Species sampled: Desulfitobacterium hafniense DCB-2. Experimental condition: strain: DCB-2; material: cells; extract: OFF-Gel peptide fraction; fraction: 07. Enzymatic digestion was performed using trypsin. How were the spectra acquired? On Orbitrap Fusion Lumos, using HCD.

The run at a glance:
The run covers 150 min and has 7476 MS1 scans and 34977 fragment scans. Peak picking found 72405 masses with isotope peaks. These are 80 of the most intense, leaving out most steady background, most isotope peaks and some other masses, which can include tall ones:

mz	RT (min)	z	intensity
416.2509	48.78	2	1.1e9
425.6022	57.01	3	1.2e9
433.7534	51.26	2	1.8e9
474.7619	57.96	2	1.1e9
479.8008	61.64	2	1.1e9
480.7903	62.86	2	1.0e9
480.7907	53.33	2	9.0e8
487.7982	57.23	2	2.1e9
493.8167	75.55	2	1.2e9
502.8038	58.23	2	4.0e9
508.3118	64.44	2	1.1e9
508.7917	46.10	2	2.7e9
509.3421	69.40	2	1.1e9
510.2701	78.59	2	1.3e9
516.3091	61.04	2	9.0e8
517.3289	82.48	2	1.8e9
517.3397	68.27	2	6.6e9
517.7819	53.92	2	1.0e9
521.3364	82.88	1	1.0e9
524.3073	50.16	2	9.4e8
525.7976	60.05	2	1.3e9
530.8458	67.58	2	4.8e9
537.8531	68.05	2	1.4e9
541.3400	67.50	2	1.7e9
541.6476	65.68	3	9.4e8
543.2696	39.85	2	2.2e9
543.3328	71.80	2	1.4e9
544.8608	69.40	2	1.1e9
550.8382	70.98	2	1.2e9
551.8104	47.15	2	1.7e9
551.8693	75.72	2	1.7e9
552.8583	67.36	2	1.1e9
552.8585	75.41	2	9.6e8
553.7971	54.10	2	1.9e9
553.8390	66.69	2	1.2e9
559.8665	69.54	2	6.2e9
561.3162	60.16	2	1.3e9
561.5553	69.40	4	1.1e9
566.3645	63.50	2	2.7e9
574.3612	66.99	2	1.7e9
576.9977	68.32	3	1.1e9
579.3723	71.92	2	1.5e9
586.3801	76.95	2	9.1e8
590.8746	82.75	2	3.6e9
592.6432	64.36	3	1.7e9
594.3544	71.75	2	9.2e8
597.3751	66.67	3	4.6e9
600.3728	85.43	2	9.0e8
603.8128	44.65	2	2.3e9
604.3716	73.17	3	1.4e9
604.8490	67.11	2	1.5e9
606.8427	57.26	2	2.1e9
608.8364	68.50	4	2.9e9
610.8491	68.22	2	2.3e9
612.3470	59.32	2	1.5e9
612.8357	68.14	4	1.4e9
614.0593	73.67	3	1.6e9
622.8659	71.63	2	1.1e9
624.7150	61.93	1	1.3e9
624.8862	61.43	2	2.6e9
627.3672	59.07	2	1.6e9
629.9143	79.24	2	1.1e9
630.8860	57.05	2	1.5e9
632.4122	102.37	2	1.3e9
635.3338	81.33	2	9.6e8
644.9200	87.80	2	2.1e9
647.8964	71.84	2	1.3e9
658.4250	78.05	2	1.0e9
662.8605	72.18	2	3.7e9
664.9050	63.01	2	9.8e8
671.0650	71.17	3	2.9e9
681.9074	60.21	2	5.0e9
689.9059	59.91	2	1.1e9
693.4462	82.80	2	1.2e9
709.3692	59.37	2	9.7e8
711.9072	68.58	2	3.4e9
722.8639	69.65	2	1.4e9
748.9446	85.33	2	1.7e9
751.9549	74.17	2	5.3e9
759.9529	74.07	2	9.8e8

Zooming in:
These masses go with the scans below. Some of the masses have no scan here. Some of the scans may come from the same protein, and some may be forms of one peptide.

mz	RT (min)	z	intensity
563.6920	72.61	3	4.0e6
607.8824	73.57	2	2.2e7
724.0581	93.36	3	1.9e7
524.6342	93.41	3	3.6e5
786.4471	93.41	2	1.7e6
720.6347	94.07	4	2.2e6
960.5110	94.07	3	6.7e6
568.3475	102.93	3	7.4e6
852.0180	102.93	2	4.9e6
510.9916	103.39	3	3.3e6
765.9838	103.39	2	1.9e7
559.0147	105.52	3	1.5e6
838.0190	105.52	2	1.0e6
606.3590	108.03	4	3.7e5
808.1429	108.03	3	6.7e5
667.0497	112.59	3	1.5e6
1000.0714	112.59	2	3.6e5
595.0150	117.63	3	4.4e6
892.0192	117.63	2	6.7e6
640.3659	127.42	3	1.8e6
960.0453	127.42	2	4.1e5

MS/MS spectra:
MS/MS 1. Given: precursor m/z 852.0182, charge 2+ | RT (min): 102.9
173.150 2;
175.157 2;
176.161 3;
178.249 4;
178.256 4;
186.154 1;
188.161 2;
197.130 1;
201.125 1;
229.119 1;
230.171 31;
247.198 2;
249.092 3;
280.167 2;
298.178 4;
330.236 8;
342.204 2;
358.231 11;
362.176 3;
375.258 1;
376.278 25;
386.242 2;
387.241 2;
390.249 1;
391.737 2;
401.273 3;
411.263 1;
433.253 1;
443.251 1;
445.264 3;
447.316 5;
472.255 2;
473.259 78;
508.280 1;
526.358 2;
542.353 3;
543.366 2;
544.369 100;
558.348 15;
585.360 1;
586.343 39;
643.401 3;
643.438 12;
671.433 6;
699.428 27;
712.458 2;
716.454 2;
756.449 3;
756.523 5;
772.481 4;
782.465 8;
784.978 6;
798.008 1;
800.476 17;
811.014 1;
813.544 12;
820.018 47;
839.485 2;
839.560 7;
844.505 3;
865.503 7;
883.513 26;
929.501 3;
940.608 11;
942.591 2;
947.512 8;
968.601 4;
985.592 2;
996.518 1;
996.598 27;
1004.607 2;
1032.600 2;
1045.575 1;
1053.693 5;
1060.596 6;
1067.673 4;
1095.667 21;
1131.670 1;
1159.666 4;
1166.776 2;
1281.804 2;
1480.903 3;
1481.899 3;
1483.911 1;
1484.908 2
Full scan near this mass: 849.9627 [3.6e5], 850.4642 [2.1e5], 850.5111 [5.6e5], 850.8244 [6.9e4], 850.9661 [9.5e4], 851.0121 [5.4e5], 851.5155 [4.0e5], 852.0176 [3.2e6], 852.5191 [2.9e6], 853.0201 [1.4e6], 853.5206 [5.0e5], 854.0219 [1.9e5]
Interpretation: (+229.16)-QDIITM(+15.99)LVPAK(+229.16)
Estimated probability: 99%
Source protein: Transketolase domain protein (Dhaf_4745, B8FYY8)
Explained peaks:
y3 544.369
b2 473.259
parent-CH4SO 2+ 820.018
b3 586.343
whole tag 230.171
b4 699.428
b7-CH4SO 996.598
b6-CH4SO 883.513
y1 376.278
b8-CH4SO 1095.667
b5 800.476
a3 558.348
y4 643.438
b1 358.231
y7-CH4SO 940.608
b5-H2O 782.465
b6 947.512
a1 330.236
y6-CH4SO 839.560
b7 1060.596
a4 671.433
y8-CH4SO 1053.693
y2 447.316
y5 756.523
a5 772.481
b8 1159.666
b6-H2O 929.501
a2 445.264
internal ITM(+15.99) 362.176
internal TM(+15.99) 249.092
y9-CH4SO 1166.776
y7 1004.607
a7 1032.600
y10-CH4SO 1281.804
y3-H2O 526.358
internal DII 342.204
internal VP 197.130
internal DI 229.119
a8 1131.670
internal DIIT 443.251
internal DI-CO 201.125

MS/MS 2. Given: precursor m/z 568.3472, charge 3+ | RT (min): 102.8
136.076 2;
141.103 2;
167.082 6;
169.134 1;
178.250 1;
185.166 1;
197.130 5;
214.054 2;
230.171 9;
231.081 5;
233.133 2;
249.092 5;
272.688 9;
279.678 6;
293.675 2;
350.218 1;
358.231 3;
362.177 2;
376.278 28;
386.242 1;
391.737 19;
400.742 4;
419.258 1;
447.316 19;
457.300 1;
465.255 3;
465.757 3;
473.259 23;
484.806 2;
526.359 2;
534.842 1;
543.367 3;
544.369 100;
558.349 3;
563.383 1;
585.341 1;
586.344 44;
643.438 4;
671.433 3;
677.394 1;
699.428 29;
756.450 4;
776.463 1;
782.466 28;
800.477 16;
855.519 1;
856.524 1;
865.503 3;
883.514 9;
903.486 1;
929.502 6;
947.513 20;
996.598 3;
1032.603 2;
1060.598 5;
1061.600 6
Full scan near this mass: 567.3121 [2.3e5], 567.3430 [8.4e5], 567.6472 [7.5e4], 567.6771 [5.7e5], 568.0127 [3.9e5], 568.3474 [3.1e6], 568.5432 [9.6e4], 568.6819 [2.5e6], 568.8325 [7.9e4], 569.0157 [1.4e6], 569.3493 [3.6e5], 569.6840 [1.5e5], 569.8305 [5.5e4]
Same neutral mass as scan 1, in a different charge state and at about the same time. Recurring here: scan 1's b4, b5, b6, b7, y1, y2, y3 and y4.
Interpretation: (+229.16)-QDIITM(+15.99)LVPAK(+229.16)
Estimated probability: 99%
Source protein: Transketolase domain protein (Dhaf_4745, B8FYY8)
Explained peaks:
y3 544.369
b3 586.344
b4 699.428
b5-H2O 782.466
y1 376.278
b2 473.259
b6 947.513
y2 447.316
b5 800.477
whole tag 230.171
y3 2+ 272.688
b6-CH4SO 883.514
b6-H2O 929.502
b7 13C 1061.600
internal TM(+15.99)-H2O 231.081
b7 1060.598
internal TM(+15.99) 249.092
internal VP 197.130
y4 643.438
a4 671.433
b7-CH4SO 996.598
a3 558.349
b1 358.231
internal ITM(+15.99) 362.177
y3-H2O 526.359
a7 1032.603
internal VP-CO 169.134

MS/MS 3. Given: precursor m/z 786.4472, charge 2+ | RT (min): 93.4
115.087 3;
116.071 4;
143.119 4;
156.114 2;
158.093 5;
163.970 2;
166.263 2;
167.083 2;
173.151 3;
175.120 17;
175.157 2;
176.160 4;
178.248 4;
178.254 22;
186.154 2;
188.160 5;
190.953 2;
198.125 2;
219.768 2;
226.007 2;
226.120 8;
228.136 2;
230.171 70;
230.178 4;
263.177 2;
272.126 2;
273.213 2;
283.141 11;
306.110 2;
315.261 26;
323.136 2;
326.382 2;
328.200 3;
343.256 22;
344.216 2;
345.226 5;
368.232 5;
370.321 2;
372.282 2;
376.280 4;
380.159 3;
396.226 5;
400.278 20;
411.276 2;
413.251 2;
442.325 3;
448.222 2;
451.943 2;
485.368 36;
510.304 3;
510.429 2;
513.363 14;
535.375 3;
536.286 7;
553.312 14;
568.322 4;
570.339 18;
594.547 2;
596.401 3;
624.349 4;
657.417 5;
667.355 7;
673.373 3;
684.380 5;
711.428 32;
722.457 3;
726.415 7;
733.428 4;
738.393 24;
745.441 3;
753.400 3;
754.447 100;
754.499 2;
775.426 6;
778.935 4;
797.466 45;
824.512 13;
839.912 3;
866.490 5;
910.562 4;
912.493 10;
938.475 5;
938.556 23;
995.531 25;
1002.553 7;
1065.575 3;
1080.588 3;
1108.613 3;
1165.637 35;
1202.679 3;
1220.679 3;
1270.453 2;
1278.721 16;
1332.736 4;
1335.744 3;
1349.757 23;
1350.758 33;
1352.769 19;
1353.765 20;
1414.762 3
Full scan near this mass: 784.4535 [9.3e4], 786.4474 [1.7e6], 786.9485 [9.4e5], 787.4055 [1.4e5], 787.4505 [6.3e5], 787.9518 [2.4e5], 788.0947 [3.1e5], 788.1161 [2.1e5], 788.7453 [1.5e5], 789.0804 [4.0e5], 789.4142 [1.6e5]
Interpretation: (+229.16)-LGIM(+15.99)DLNPQGLR
Estimated probability: 99%
Source protein: Dipeptidase (Dhaf_2770, B8FX75)
Explained peaks:
parent-CH4SO 2+ 754.447
whole tag 230.171
y7 797.466
a3 485.368
y11-CH4SO 1165.637
b5-CH4SO 711.428
a1 315.261
y9-CH4SO 995.531
b7-CH4SO 938.556
b1 343.256
b2 400.278
y5 570.339
y1 175.120
y5-NH3 553.312
b3 513.363
b6-CH4SO 824.512
internal PQG 283.141
y8 912.493
b7 1002.553
y6-NH3 667.355
b5 775.426
y1-NH3 158.093
y3 345.226
internal PQGL 396.226
y6 684.380
y10-CH4SO 1108.613
y3-NH3 328.200
b4-CH4SO 596.401
a2 372.282

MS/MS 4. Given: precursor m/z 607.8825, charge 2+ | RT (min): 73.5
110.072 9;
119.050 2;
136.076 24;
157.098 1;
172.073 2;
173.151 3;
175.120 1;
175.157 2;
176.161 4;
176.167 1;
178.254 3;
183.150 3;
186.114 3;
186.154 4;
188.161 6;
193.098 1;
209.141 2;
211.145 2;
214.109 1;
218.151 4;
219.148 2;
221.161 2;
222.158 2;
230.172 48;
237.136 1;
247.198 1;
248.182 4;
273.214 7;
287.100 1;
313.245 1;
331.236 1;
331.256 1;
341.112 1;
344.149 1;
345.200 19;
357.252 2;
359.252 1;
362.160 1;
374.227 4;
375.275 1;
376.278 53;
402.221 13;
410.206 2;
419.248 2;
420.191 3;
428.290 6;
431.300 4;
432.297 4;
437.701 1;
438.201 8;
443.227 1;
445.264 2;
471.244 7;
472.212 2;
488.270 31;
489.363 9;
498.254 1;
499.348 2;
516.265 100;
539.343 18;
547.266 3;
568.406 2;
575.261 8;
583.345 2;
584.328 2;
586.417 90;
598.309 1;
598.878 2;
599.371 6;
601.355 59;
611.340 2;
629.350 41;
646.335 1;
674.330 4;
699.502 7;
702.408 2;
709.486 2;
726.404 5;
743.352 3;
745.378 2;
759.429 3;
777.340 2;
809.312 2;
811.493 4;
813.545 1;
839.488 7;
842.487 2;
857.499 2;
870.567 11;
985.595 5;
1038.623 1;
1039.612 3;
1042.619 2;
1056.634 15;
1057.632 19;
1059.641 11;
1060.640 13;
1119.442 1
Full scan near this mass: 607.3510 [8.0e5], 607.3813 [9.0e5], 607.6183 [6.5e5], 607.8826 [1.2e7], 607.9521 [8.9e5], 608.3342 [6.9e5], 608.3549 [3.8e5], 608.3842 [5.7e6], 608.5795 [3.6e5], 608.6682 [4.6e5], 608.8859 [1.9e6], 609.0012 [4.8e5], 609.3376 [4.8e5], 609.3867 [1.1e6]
Interpretation: (+229.16)-DGNIPLK(+229.16)
Estimated probability: 99%
Source protein: Dipeptidase (Dhaf_2770, B8FX75)
Explained peaks:
b3 516.265
y3 586.417
a4 601.355
y1 376.278
whole tag 230.172
b4 629.350
a3 488.270
b1 345.200
b2 402.221
y6 870.567
y2 489.363
y4 699.502
b6 839.488
parent-NH3 2+ 599.371
b5 726.404
a6 811.493
a2 374.227
internal IP-CO 183.150
parent-H2O 2+ 598.878
y3-H2O 568.406
internal GN 172.073
internal IP 211.145
b4-H2O 611.340
y5 813.545
b3-H2O 498.254
y1-NH3 359.252

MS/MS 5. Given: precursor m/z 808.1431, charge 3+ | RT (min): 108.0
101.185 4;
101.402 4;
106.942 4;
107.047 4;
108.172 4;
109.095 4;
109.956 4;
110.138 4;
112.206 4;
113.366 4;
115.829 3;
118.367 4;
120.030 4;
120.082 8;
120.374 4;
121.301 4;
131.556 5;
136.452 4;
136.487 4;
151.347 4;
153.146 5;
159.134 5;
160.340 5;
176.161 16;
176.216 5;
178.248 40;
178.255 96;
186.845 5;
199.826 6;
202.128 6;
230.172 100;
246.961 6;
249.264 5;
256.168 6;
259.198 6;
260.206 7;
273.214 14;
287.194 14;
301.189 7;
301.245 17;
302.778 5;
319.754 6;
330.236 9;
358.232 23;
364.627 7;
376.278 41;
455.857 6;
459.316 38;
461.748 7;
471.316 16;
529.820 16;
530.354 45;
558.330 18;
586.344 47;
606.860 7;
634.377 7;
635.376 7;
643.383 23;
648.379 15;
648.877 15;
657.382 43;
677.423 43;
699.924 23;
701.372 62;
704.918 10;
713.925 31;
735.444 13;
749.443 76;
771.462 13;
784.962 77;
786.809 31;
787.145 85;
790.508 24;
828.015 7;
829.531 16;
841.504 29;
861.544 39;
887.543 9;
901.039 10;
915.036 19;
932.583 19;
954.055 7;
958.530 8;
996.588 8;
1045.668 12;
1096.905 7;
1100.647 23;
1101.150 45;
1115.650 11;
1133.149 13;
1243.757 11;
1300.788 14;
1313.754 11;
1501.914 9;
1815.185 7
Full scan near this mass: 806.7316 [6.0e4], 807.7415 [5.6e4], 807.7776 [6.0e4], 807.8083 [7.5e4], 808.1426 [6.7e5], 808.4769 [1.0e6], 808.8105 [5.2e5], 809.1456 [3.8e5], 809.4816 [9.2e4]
Interpretation: (+229.16)-GALDDK(+229.16)GPTLAALFAM(+15.99)K(+229.16)
Estimated probability: 99%
Source protein: Dipeptidase (Dhaf_2770, B8FX75)
Explained peaks:
whole tag 230.172
parent-CH4SO 3+ 13C 787.145
b12 2+ 784.962
b11 2+ 749.443
b5 701.372
b4 586.344
y3-CH4SO 530.354
b9 2+ 657.382
y4-CH4SO 677.423
y1 376.278
y6-CH4SO 861.544
y2-CH4SO 459.316
b10 2+ 713.925
parent-CH4SO 3+ 786.809
b13 2+ 841.504
y5-CH4SO 790.508
b2 358.232
b14 2+ 915.036
y7-CH4SO 932.583
b7 2+ 558.330
b3 471.316
b6 2+ 529.820
b9-H2O 2+ 13C 648.877
b9-H2O 2+ 648.379
b1 287.194
y11-CH4SO 1300.788
y8-CH4SO 1045.668
b7 1115.650
b9 1313.754
b10-H2O 2+ 704.918
a2 330.236
immonium F 120.082
y7 996.588
b8 2+ 606.860
internal LAA 256.168
a1 259.198

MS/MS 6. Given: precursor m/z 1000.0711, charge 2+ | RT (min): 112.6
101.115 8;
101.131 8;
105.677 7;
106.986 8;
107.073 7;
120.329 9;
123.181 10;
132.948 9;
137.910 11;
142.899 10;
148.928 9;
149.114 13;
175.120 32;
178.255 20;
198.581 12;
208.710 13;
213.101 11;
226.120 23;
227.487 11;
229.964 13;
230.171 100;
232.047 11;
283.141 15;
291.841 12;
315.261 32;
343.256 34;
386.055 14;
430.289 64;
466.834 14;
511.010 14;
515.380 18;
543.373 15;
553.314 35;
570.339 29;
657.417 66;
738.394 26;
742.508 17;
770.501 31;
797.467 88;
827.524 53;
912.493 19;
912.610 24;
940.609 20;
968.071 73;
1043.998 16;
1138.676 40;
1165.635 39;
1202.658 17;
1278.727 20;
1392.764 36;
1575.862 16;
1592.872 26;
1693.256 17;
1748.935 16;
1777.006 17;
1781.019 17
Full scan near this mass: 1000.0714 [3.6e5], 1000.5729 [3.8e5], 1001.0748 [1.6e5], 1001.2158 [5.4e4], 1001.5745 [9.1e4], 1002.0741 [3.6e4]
Against scan 3, the neutral mass is about 427.25 Da heavier. The peaks in common include scan 3's b1, y1, y5, y7 and y8. Moved by the same mass: scan 3's b2 to 827.524 (b6 here), b3 to 940.609 (b7 here).
Interpretation: (+229.16)-LSLNLGIM(+15.99)DLNPQGLR
Estimated probability: 99%
Source protein: Dipeptidase (Dhaf_2770, B8FX75)
Explained peaks:
whole tag 230.171
y7 797.467
parent-CH4SO 2+ 968.071
b4 657.417
b2 430.289
b6 827.524
b9-CH4SO 1138.676
y11-CH4SO 1165.635
y13-CH4SO 1392.764
y5-NH3 553.314
b1 343.256
a1 315.261
y1 175.120
b5 770.501
y5 570.339
a7 912.610
internal PQ 226.120
b7 940.609
y12-CH4SO 1278.727
y8 912.493
a3 515.380
a5 742.508
b3 543.373
internal PQG 283.141

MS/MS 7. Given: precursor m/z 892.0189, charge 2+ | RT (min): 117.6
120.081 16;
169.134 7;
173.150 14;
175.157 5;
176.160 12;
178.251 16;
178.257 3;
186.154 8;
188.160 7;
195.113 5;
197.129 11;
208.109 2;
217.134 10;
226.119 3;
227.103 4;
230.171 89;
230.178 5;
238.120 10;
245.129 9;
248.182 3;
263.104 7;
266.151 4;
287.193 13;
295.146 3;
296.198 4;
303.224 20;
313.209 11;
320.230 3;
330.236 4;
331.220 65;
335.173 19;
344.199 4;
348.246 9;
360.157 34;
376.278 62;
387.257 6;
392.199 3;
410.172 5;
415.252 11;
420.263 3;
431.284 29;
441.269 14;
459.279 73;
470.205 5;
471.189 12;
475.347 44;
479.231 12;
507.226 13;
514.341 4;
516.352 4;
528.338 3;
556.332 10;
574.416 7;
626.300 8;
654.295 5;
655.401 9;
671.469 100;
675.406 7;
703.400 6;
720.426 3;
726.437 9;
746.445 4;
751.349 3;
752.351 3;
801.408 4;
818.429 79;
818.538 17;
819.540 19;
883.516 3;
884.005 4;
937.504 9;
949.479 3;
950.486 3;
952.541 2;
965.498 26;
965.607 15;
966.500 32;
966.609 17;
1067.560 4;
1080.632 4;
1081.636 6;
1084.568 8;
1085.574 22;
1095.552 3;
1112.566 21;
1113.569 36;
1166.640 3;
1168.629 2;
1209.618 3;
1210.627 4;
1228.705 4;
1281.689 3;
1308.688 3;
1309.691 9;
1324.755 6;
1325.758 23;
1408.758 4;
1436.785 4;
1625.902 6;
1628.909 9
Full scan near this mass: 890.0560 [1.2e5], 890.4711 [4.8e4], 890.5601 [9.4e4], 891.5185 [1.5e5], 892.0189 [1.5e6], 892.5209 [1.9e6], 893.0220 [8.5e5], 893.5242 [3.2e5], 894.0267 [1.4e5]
Interpretation: (+229.16)-TQPFDFFPVVK(+229.16)
Estimated probability: 99%
Source protein: Hydantoinase/oxoprolinase (Dhaf_2734, B8FWE8)
Explained peaks:
y4 671.469
whole tag 230.171
b5 818.429
b2 459.279
b1 331.220
y1 376.278
y2 475.347
internal PFD 360.157
b6 13C 966.500
a2 431.284
b6 965.498
b7 1112.566
a1 303.224
y6 13C 966.609
y5 818.538
immonium F 120.081
y6 965.607
b2-H2O 441.269
internal PFDF 507.226
internal PV 197.129
b3 556.332
internal PF-CO 217.134
a6 937.504
internal PF 245.129
a7 1084.568
internal PV-CO 169.134
a4 675.406
y3 574.416
internal FD 263.104
b4 703.400
y9 1324.755
internal PFDFF 654.295
internal FDF 410.172
b5-NH3 801.408
internal PVV 296.198
b8 13C 1210.627
internal FPV 344.199
y7 1080.632
internal FF 295.146
a3 528.338
b9 1308.688
b8 1209.618
internal PFDFFP 751.349
internal QP 226.119
internal FFP 392.199

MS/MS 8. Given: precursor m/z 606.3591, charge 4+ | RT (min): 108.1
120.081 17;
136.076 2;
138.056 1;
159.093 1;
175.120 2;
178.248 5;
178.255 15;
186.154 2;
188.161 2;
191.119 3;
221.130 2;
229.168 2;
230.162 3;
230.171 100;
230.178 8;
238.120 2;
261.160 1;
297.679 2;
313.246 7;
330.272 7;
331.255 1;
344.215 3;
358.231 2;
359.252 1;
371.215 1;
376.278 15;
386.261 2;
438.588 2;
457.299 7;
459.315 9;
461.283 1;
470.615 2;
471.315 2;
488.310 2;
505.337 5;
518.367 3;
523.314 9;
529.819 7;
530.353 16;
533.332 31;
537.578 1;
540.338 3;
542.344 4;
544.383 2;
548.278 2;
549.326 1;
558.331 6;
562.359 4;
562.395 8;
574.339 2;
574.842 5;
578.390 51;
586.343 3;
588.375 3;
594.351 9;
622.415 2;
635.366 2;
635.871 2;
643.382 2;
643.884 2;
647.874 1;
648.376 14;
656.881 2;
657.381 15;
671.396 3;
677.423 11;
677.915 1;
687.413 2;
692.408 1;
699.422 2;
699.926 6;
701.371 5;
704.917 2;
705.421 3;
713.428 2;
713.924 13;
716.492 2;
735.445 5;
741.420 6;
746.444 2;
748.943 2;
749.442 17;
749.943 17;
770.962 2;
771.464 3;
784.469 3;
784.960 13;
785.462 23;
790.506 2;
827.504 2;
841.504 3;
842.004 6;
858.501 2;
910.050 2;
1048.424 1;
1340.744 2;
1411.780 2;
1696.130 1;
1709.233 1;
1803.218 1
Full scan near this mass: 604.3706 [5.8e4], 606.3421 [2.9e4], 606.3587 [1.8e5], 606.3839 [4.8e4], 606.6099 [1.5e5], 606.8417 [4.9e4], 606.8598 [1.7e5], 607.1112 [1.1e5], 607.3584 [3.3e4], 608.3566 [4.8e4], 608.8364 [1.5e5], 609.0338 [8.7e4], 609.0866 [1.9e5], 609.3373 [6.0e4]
Same neutral mass as scan 5, at another charge and at about the same time. Shared peaks include scan 5's b6 2+, b7 2+, b9 2+, b10 2+, b11 2+, b12 2+, b13 2+ and y1.
Interpretation: (+229.16)-GALDDK(+229.16)GPTLAALFAM(+15.99)K(+229.16)
Estimated probability: 99%
Source protein: Dipeptidase (Dhaf_2770, B8FX75)
Explained peaks:
whole tag 230.171
b12 2+ 13C 785.462
b11 2+ 13C 749.943
immonium F 120.081
b11 2+ 749.442
y3-CH4SO 530.353
y1 376.278
b9 2+ 657.381
b9-H2O 2+ 648.376
b12 2+ 784.960
b10 2+ 713.924
y4-CH4SO 677.423
y3 594.351
y2 523.314
y2-CH4SO 459.315
b6 2+ 529.819
b7 2+ 558.331
y4 741.420
b5 701.371
b4 586.343
b13 2+ 841.504
b10-H2O 2+ 13C 705.421
b10-H2O 2+ 704.917
b2 358.231
y3 2+ 297.679
y5-CH4SO 790.506
b3 471.315
b7-H2O 2+ 549.326
y4 2+ 371.215
y1-NH3 359.252

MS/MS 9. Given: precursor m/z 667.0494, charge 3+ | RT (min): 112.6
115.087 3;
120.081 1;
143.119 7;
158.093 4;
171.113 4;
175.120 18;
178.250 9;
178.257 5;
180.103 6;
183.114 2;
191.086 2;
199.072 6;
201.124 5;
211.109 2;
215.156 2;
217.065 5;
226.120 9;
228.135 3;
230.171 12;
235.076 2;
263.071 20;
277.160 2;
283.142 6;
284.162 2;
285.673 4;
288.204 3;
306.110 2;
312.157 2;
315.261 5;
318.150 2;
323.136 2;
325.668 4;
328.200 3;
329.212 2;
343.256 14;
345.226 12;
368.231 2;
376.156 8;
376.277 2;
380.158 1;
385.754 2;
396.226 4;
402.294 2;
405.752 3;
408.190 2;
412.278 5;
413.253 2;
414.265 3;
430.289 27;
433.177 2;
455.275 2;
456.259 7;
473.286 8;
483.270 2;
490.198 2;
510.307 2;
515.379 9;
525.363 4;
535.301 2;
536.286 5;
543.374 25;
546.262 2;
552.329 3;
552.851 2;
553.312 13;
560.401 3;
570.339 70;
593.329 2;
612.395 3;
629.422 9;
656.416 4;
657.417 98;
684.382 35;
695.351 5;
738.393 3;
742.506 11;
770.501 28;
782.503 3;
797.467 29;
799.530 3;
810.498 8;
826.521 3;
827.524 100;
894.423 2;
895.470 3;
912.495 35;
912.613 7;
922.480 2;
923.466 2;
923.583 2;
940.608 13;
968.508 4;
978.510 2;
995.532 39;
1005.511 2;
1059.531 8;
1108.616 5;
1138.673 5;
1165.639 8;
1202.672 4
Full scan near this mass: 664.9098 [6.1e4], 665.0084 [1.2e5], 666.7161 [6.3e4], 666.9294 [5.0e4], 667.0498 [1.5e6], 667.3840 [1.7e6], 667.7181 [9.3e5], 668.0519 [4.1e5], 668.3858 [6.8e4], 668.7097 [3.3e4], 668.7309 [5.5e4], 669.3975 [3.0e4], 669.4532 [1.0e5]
The same neutral mass as scan 6, at another charge and at about the same time. The peaks in common include scan 6's b4, b5, b6, b7, y1, y5, y7 and y8.
Interpretation: (+229.16)-LSLNLGIM(+15.99)DLNPQGLR
Estimated probability: 99%
Source protein: Dipeptidase (Dhaf_2770, B8FX75)
Explained peaks:
b6 827.524
b4 657.417
y5 570.339
y9-CH4SO 995.532
y6 684.382
y8 912.495
y7 797.467
b5 770.501
b2 430.289
b3 543.374
internal M(+15.99)D 263.071
y1 175.120
b1 343.256
y5-NH3 553.312
b7 940.608
whole tag 230.171
y3 345.226
a5 742.506
a4 629.422
a3 515.379
internal PQ 226.120
y9 1059.531
b6-NH3 810.498
y4 473.286
internal IM(+15.99)D 376.156
y11-CH4SO 1165.639
internal LG-CO 143.119
y4-NH3 456.259
a7 912.613
internal PQG 283.142
a1 315.261
y10-CH4SO 1108.616
internal SL 201.124
b9-CH4SO 1138.673
b2-H2O 412.278
b9 1202.672
internal PQGL 396.226
y1-NH3 158.093
y5 2+ 285.673
b3-H2O 525.363
internal LG 171.113
internal LN 228.135
y8-NH3 895.470
a6 799.530
y3-NH3 328.200
y2 288.204
b7-NH3 923.583
internal SL-H2O 183.114
internal GIM(+15.99)D 433.177
internal GIM(+15.99) 318.150
internal M(+15.99)D-CO 235.076
a2 402.294
y4-H2O 455.275
internal M(+15.99)DLN 490.198
y5-NH3 2+ 277.160

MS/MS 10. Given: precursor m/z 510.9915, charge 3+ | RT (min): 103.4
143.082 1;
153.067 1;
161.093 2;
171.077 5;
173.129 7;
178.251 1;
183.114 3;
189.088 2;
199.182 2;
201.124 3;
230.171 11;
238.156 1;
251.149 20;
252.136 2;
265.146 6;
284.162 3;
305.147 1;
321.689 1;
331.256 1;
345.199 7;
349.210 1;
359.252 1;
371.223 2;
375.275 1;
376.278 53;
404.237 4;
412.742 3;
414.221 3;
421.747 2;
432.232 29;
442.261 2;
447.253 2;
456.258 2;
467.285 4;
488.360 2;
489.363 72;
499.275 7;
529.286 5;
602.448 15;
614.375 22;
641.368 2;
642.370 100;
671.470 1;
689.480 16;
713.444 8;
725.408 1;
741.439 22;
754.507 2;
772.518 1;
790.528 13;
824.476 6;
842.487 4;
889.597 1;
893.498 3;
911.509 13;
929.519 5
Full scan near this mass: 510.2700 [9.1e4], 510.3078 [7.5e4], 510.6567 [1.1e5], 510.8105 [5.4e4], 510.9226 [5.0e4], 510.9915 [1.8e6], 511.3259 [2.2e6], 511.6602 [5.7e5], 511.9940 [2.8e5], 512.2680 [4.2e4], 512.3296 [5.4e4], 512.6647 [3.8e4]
Interpretation: (+229.16)-DSPLVTSLLK(+229.16)
Estimated probability: 99%
Source protein: Dipeptidase (Dhaf_2770, B8FX75)
Explained peaks:
b4 642.370
y2 489.363
y1 376.278
b2 432.232
b5 741.439
a4 614.375
y4 689.480
y3 602.448
b7-H2O 911.509
y5 790.528
whole tag 230.171
a5 713.444
internal VT-CO 173.129
b1 345.199
b6-H2O 824.476
b3 529.286
b7 929.519
internal TS-H2O 171.077
b6 842.487
a2 404.237
internal VT-H2O 183.114
internal VT 201.124
b2-H2O 414.221
internal TS-CO 161.093
internal TS 189.088
y4-H2O 671.470
y1-NH3 359.252
y6 889.597
y5-H2O 772.518

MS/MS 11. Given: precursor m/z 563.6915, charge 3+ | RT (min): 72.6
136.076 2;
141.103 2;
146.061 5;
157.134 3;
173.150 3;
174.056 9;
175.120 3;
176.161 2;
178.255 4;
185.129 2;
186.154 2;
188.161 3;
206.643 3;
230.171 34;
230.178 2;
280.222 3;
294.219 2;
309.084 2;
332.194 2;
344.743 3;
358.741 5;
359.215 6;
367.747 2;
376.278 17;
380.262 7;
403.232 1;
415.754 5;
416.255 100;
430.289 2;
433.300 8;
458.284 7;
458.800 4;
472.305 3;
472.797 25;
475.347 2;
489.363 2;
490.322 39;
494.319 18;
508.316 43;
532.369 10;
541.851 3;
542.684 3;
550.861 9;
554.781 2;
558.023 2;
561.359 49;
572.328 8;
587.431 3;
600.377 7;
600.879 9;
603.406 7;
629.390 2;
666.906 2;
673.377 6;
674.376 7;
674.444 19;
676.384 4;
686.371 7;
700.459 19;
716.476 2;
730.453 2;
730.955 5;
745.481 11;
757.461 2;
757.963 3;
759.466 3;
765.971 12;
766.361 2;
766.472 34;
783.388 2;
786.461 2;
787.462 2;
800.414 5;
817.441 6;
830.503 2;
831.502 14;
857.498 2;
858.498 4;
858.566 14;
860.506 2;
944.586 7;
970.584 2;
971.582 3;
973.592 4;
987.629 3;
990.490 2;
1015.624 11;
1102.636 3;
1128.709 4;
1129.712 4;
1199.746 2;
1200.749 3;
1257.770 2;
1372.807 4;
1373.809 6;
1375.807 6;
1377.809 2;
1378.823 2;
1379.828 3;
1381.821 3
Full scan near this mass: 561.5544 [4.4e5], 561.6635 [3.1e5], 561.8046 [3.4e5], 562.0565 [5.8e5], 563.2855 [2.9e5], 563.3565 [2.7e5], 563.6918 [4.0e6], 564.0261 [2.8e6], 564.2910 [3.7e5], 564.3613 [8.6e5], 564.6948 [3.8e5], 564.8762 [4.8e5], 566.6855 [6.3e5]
Interpretation: (+229.16)-K(+229.16)EDLALAGGK(+229.16)
Estimated probability: 99%
Source protein: Phosphoenolpyruvate synthase (Dhaf_4240, B8FUH7)
Explained peaks:
b3 2+ 416.255
y4 561.359
b5 2+ 508.316
y3 490.322
whole tag 230.171
b4 2+ 472.797
y5 674.444
y1 376.278
b3 831.502
y7 858.566
b5 1015.624
y6 745.481
b7 2+ 13C 600.879
y2 433.300
b7 2+ 600.377
b4 944.586
b2 2+ 358.741
b6 13C 1129.712
b6 1128.709
y8 973.592
y9 1102.636
a5 987.629
internal LA-CO 157.134
b1 587.431
b7 13C 1200.749
internal LA 185.129
b7 1199.746
b1 2+ 294.219
b2 716.476

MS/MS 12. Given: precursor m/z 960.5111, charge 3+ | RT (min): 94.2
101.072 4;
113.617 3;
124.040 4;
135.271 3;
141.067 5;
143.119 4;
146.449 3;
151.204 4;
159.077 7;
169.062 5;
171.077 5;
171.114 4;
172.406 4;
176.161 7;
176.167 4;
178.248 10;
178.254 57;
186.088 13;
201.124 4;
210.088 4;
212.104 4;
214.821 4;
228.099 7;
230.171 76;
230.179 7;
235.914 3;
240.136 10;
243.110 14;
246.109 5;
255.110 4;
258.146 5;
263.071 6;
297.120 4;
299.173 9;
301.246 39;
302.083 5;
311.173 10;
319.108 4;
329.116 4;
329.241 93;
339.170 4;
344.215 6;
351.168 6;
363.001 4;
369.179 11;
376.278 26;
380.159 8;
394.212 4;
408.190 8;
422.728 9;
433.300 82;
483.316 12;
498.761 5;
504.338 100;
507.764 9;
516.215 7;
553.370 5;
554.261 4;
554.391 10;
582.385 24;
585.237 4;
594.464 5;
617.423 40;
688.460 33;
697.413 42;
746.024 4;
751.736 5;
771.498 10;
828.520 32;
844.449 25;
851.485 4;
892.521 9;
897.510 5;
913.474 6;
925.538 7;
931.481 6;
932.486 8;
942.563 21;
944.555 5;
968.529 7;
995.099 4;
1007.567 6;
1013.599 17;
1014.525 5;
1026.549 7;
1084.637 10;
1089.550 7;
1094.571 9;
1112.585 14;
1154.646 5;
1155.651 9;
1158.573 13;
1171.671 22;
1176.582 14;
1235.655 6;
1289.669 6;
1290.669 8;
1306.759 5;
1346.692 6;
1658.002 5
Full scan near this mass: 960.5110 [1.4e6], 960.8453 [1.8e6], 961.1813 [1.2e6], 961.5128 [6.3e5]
Interpretation: (+229.16)-VPGVDM(+15.99)STGSLGQGLSAANGM(+15.99)ALAGK(+229.16)
Estimated probability: 99%
Source protein: Transketolase domain protein (Dhaf_4745, B8FYY8)
Explained peaks:
y3 504.338
b1 329.241
y2 433.300
whole tag 230.171
b5 697.413
y4 617.423
a1 301.246
y5 688.460
y7-CH4SO 828.520
y1 376.278
b6 844.449
b4 582.385
y11-CH4SO 1171.671
y8-CH4SO 942.563
y9-CH4SO 1013.599
b10-CH4SO 1112.585
b10 1176.582
internal GQG 243.110
b10-H2O 1158.573
internal GQ 186.088
b3 483.316
internal PGVD 369.179
y10-CH4SO 1084.637
y6-CH4SO 771.498
internal GSL-H2O 240.136
a4 554.391
y7 892.521
internal LGQ 299.173
b11 13C 1290.669
internal STG-H2O 228.099
internal TG 159.077
b8-CH4SO 968.529
b9 1089.550
internal PGVDM(+15.99) 516.215
b7-H2O 913.474
b7 931.481
internal DM(+15.99) 263.071
b11 1289.669
b12 1346.692
b8-H2O 1014.525
internal GSL 258.146
internal STG 246.109
internal TG-H2O 141.067
internal NGM(+15.99) 319.108
internal SL 201.124
internal LG-CO 143.119
immonium Q 101.072
internal LG 171.114

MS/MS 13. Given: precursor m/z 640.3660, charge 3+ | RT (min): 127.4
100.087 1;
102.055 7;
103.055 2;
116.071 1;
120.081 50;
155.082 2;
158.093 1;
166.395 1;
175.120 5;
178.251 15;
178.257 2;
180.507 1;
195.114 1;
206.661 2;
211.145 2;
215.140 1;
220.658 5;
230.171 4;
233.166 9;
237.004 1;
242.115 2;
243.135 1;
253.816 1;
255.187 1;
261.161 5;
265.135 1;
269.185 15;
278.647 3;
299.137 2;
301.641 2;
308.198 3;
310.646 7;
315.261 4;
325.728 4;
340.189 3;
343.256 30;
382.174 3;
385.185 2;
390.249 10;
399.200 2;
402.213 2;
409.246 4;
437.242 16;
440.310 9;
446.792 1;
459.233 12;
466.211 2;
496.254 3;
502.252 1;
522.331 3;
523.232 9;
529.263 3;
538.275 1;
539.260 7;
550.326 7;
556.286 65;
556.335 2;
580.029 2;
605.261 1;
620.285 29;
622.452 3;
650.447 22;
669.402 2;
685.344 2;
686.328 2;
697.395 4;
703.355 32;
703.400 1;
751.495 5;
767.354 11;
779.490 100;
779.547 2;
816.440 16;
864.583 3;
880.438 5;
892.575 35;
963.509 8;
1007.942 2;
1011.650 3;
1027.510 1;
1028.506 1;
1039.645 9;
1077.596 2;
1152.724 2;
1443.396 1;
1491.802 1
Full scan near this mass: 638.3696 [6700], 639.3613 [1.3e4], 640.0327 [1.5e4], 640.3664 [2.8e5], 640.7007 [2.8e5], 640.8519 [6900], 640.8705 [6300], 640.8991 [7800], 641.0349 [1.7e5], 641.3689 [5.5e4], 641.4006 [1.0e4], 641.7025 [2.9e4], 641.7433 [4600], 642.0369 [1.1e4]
Interpretation: (+229.16)-LPPIELFLFPGSGM(+15.99)R
Estimated probability: 99%
Source protein: Hydantoinase/oxoprolinase (Dhaf_2734, B8FWE8)
Explained peaks:
b5 779.490
y6-CH4SO 556.286
immonium F 120.081
b6 892.575
y7-CH4SO 703.355
b1 343.256
y6 620.285
b4 650.447
y8-CH4SO 816.440
internal PPIE 437.242
y5-CH4SO 459.233
y7 767.354
b7 1039.645
internal LF-CO 233.166
b2 440.310
y5 523.232
y9-CH4SO 963.509
y6 2+ 310.646
internal PPIEL 550.326
immonium E 102.055
y1 175.120
a5 751.495
internal LF 261.161
y8 880.438
a1 315.261
whole tag 230.171
internal PPIELF 697.395
internal PIE 340.189
a7 1011.650
a4 622.452
a6 864.583
y6-CH4SO 2+ 278.647
internal PPI 308.198
b8 1152.724
internal PG 155.082
y4-CH4SO 402.213
internal PGS 242.115
internal PGSG 299.137
y4 466.211
internal PI 211.145
y6-H2O 2+ 301.641
y9 13C 1028.506
y9 1027.510
internal IE-CO 215.140
internal IE 243.135
y1-NH3 158.093
internal PP 195.114

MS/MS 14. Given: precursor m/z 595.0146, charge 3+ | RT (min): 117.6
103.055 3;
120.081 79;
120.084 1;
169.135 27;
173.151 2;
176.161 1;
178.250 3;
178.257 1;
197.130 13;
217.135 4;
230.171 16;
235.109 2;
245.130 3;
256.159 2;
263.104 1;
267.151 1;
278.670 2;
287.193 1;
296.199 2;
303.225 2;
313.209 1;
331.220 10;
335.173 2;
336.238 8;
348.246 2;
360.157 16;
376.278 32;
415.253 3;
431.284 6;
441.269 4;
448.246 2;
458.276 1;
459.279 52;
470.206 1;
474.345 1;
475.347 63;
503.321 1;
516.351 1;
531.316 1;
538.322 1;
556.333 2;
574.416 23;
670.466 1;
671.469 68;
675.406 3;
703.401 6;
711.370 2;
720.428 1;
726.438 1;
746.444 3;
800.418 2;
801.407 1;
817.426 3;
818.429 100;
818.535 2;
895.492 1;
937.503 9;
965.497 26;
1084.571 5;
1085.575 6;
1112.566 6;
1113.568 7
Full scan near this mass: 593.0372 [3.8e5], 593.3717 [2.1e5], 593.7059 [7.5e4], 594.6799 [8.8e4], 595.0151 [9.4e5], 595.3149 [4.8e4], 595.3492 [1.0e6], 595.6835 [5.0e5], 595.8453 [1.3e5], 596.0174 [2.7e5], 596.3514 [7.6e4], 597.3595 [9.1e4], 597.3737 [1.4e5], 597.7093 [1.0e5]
Same neutral mass as scan 7, in a different charge state and at about the same time. Shared peaks include scan 7's b5, b6, b7, y1, y2, y3, y4 and y5.
Interpretation: (+229.16)-TQPFDFFPVVK(+229.16)
Estimated probability: 99%
Source protein: Hydantoinase/oxoprolinase (Dhaf_2734, B8FWE8)
Explained peaks:
b5 818.429
immonium F 120.081
y4 671.469
y2 475.347
b2 459.279
y1 376.278
internal PV-CO 169.135
b6 965.497
y3 574.416
whole tag 230.171
internal PFD 360.157
internal PV 197.130
b1 331.220
a6 937.503
y4 2+ 336.238
b7 13C 1113.568
b7 1112.566
b4 703.401
a7 13C 1085.575
a2 431.284
a7 1084.571
internal PF-CO 217.135
b2-H2O 441.269
a4 675.406
internal PF 245.130
internal FD-CO 235.109
b3 556.333
y5 818.535
a1 303.225
b5-H2O 800.418
internal PVV 296.199
internal FD 263.104
b3-H2O 538.322
b5-NH3 801.407

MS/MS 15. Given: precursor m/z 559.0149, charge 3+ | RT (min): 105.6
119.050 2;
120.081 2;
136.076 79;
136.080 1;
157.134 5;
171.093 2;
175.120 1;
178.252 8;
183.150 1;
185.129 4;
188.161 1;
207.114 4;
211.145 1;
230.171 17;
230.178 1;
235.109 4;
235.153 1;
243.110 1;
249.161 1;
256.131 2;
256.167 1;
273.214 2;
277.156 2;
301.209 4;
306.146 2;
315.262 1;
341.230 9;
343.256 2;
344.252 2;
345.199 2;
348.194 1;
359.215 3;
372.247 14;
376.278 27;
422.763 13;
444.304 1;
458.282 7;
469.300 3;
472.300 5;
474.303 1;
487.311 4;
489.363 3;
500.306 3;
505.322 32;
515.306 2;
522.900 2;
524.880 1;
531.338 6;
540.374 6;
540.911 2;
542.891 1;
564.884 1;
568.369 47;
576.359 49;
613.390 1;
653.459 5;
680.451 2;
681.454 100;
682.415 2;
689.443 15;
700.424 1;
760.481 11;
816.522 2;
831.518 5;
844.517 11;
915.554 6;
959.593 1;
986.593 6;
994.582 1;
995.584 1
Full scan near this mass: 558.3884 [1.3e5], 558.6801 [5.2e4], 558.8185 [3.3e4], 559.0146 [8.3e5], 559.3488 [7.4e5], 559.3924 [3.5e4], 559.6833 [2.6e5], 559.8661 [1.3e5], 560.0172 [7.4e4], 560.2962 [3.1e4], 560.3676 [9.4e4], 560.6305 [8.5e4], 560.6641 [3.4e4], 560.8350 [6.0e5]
Interpretation: (+229.16)-AAPVLYAALAEK(+229.16)
Estimated probability: 99%
Source protein: Transketolase domain protein (Dhaf_4745, B8FYY8)
Explained peaks:
b5 681.454
immonium Y 136.076
y3 576.359
b4 568.369
y2 505.322
y1 376.278
whole tag 230.171
y4 689.443
b2 372.247
b6 844.517
y5 760.481
a4 540.374
b8 986.593
b7 915.554
y6 831.518
a5 653.459
internal AL-CO 157.134
internal YA 235.109
internal YA-CO 207.114
b1 301.209
y2-H2O 487.311
internal AL 185.129
b3 469.300
internal LY 277.156
internal YAA 306.146
a2 344.252
a6 816.522
a1 273.214
internal AAL 256.167
internal LYA 348.194
internal LY-CO 249.161
y7 13C 995.584
y7 994.582

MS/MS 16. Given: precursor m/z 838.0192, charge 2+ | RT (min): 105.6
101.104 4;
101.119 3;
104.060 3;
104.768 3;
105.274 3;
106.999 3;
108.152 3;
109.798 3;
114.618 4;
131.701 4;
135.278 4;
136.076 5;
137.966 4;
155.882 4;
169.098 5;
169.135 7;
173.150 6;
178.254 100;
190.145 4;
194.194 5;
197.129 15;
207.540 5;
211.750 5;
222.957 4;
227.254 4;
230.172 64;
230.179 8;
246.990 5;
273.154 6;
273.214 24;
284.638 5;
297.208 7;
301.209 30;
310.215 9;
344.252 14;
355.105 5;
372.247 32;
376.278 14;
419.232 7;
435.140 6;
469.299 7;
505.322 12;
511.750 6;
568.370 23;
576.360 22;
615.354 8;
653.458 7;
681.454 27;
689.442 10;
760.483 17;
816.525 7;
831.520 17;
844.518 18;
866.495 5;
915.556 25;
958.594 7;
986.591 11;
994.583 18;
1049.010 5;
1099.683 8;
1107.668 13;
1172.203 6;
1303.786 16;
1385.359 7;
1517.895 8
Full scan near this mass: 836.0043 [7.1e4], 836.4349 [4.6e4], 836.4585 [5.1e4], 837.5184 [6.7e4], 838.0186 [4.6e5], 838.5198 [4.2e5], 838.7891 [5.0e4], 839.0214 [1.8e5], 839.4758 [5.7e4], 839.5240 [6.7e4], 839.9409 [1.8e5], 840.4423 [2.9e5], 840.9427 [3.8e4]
The same neutral mass as scan 15, at another charge and at about the same time. Shared peaks include that scan's b8, y1, y2, y3, y4, y5, y6 and y7.
Interpretation: (+229.16)-AAPVLYAALAEK(+229.16)
Estimated probability: 99%
Source protein: Transketolase domain protein (Dhaf_4745, B8FYY8)
Explained peaks:
whole tag 230.172
b2 372.247
b1 301.209
b5 681.454
b7 915.556
a1 273.214
b4 568.370
y3 576.360
y7 994.583
b6 844.518
y5 760.483
y6 831.520
y10 1303.786
internal PV 197.129
y1 376.278
a2 344.252
y8 1107.668
y2 505.322
b8 986.591
y4 689.442
internal PVL 310.215
internal PVLYAA 615.354
b9 1099.683
b3 469.299
internal PV-CO 169.135
a6 816.525
internal LYAA 419.232
a5 653.458
a8 958.594
internal AP 169.098
immonium Y 136.076

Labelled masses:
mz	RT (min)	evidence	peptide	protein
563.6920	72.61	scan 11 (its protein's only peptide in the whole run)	(+229.16)-K(+229.16)EDLALAGGK(+229.16)	Phosphoenolpyruvate synthase (B8FUH7) (rests on one peptide)
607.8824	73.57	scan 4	(+229.16)-DGNIPLK(+229.16)	Dipeptidase (B8FX75)
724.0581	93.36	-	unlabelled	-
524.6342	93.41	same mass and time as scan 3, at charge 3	(+229.16)-LGIM(+15.99)DLNPQGLR	Dipeptidase (B8FX75)
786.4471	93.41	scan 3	(+229.16)-LGIM(+15.99)DLNPQGLR	Dipeptidase (B8FX75)
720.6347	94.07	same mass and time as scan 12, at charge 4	(+229.16)-VPGVDM(+15.99)STGSLGQGLSAANGM(+15.99)ALAGK(+229.16)	Transketolase domain protein (B8FYY8)
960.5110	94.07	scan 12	(+229.16)-VPGVDM(+15.99)STGSLGQGLSAANGM(+15.99)ALAGK(+229.16)	Transketolase domain protein (B8FYY8)
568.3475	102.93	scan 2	(+229.16)-QDIITM(+15.99)LVPAK(+229.16)	Transketolase domain protein (B8FYY8)
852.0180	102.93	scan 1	(+229.16)-QDIITM(+15.99)LVPAK(+229.16)	Transketolase domain protein (B8FYY8)
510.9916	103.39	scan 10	(+229.16)-DSPLVTSLLK(+229.16)	Dipeptidase (B8FX75)
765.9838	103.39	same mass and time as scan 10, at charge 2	(+229.16)-DSPLVTSLLK(+229.16)	Dipeptidase (B8FX75)
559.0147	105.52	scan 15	(+229.16)-AAPVLYAALAEK(+229.16)	Transketolase domain protein (B8FYY8)
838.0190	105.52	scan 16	(+229.16)-AAPVLYAALAEK(+229.16)	Transketolase domain protein (B8FYY8)
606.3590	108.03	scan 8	(+229.16)-GALDDK(+229.16)GPTLAALFAM(+15.99)K(+229.16)	Dipeptidase (B8FX75)
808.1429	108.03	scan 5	(+229.16)-GALDDK(+229.16)GPTLAALFAM(+15.99)K(+229.16)	Dipeptidase (B8FX75)
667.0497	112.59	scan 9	(+229.16)-LSLNLGIM(+15.99)DLNPQGLR	Dipeptidase (B8FX75)
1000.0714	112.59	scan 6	(+229.16)-LSLNLGIM(+15.99)DLNPQGLR	Dipeptidase (B8FX75)
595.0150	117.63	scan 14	(+229.16)-TQPFDFFPVVK(+229.16)	Hydantoinase/oxoprolinase (B8FWE8)
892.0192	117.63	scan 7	(+229.16)-TQPFDFFPVVK(+229.16)	Hydantoinase/oxoprolinase (B8FWE8)
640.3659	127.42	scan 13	(+229.16)-LPPIELFLFPGSGM(+15.99)R	Hydantoinase/oxoprolinase (B8FWE8)
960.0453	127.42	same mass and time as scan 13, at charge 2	(+229.16)-LPPIELFLFPGSGM(+15.99)R	Hydantoinase/oxoprolinase (B8FWE8)

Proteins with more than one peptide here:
- Scans 1, 2, 12, 15 and 16: 3 peptides of Transketolase domain protein (Dhaf_4745, B8FYY8). These scans cover residues 16-26, 70-81 and 108-133 of its 277 residues.
- Scans 3, 4, 5, 6, 8, 9 and 10: 5 peptides of Dipeptidase (Dhaf_2770, B8FX75). These scans cover residues 115-131, 135-141, 328-343 and 388-397 of its 467 residues.
- Scans 7, 13 and 14: 2 peptides of Hydantoinase/oxoprolinase (Dhaf_2734, B8FWE8). These scans cover residues 74-88 and 524-534 of its 559 residues.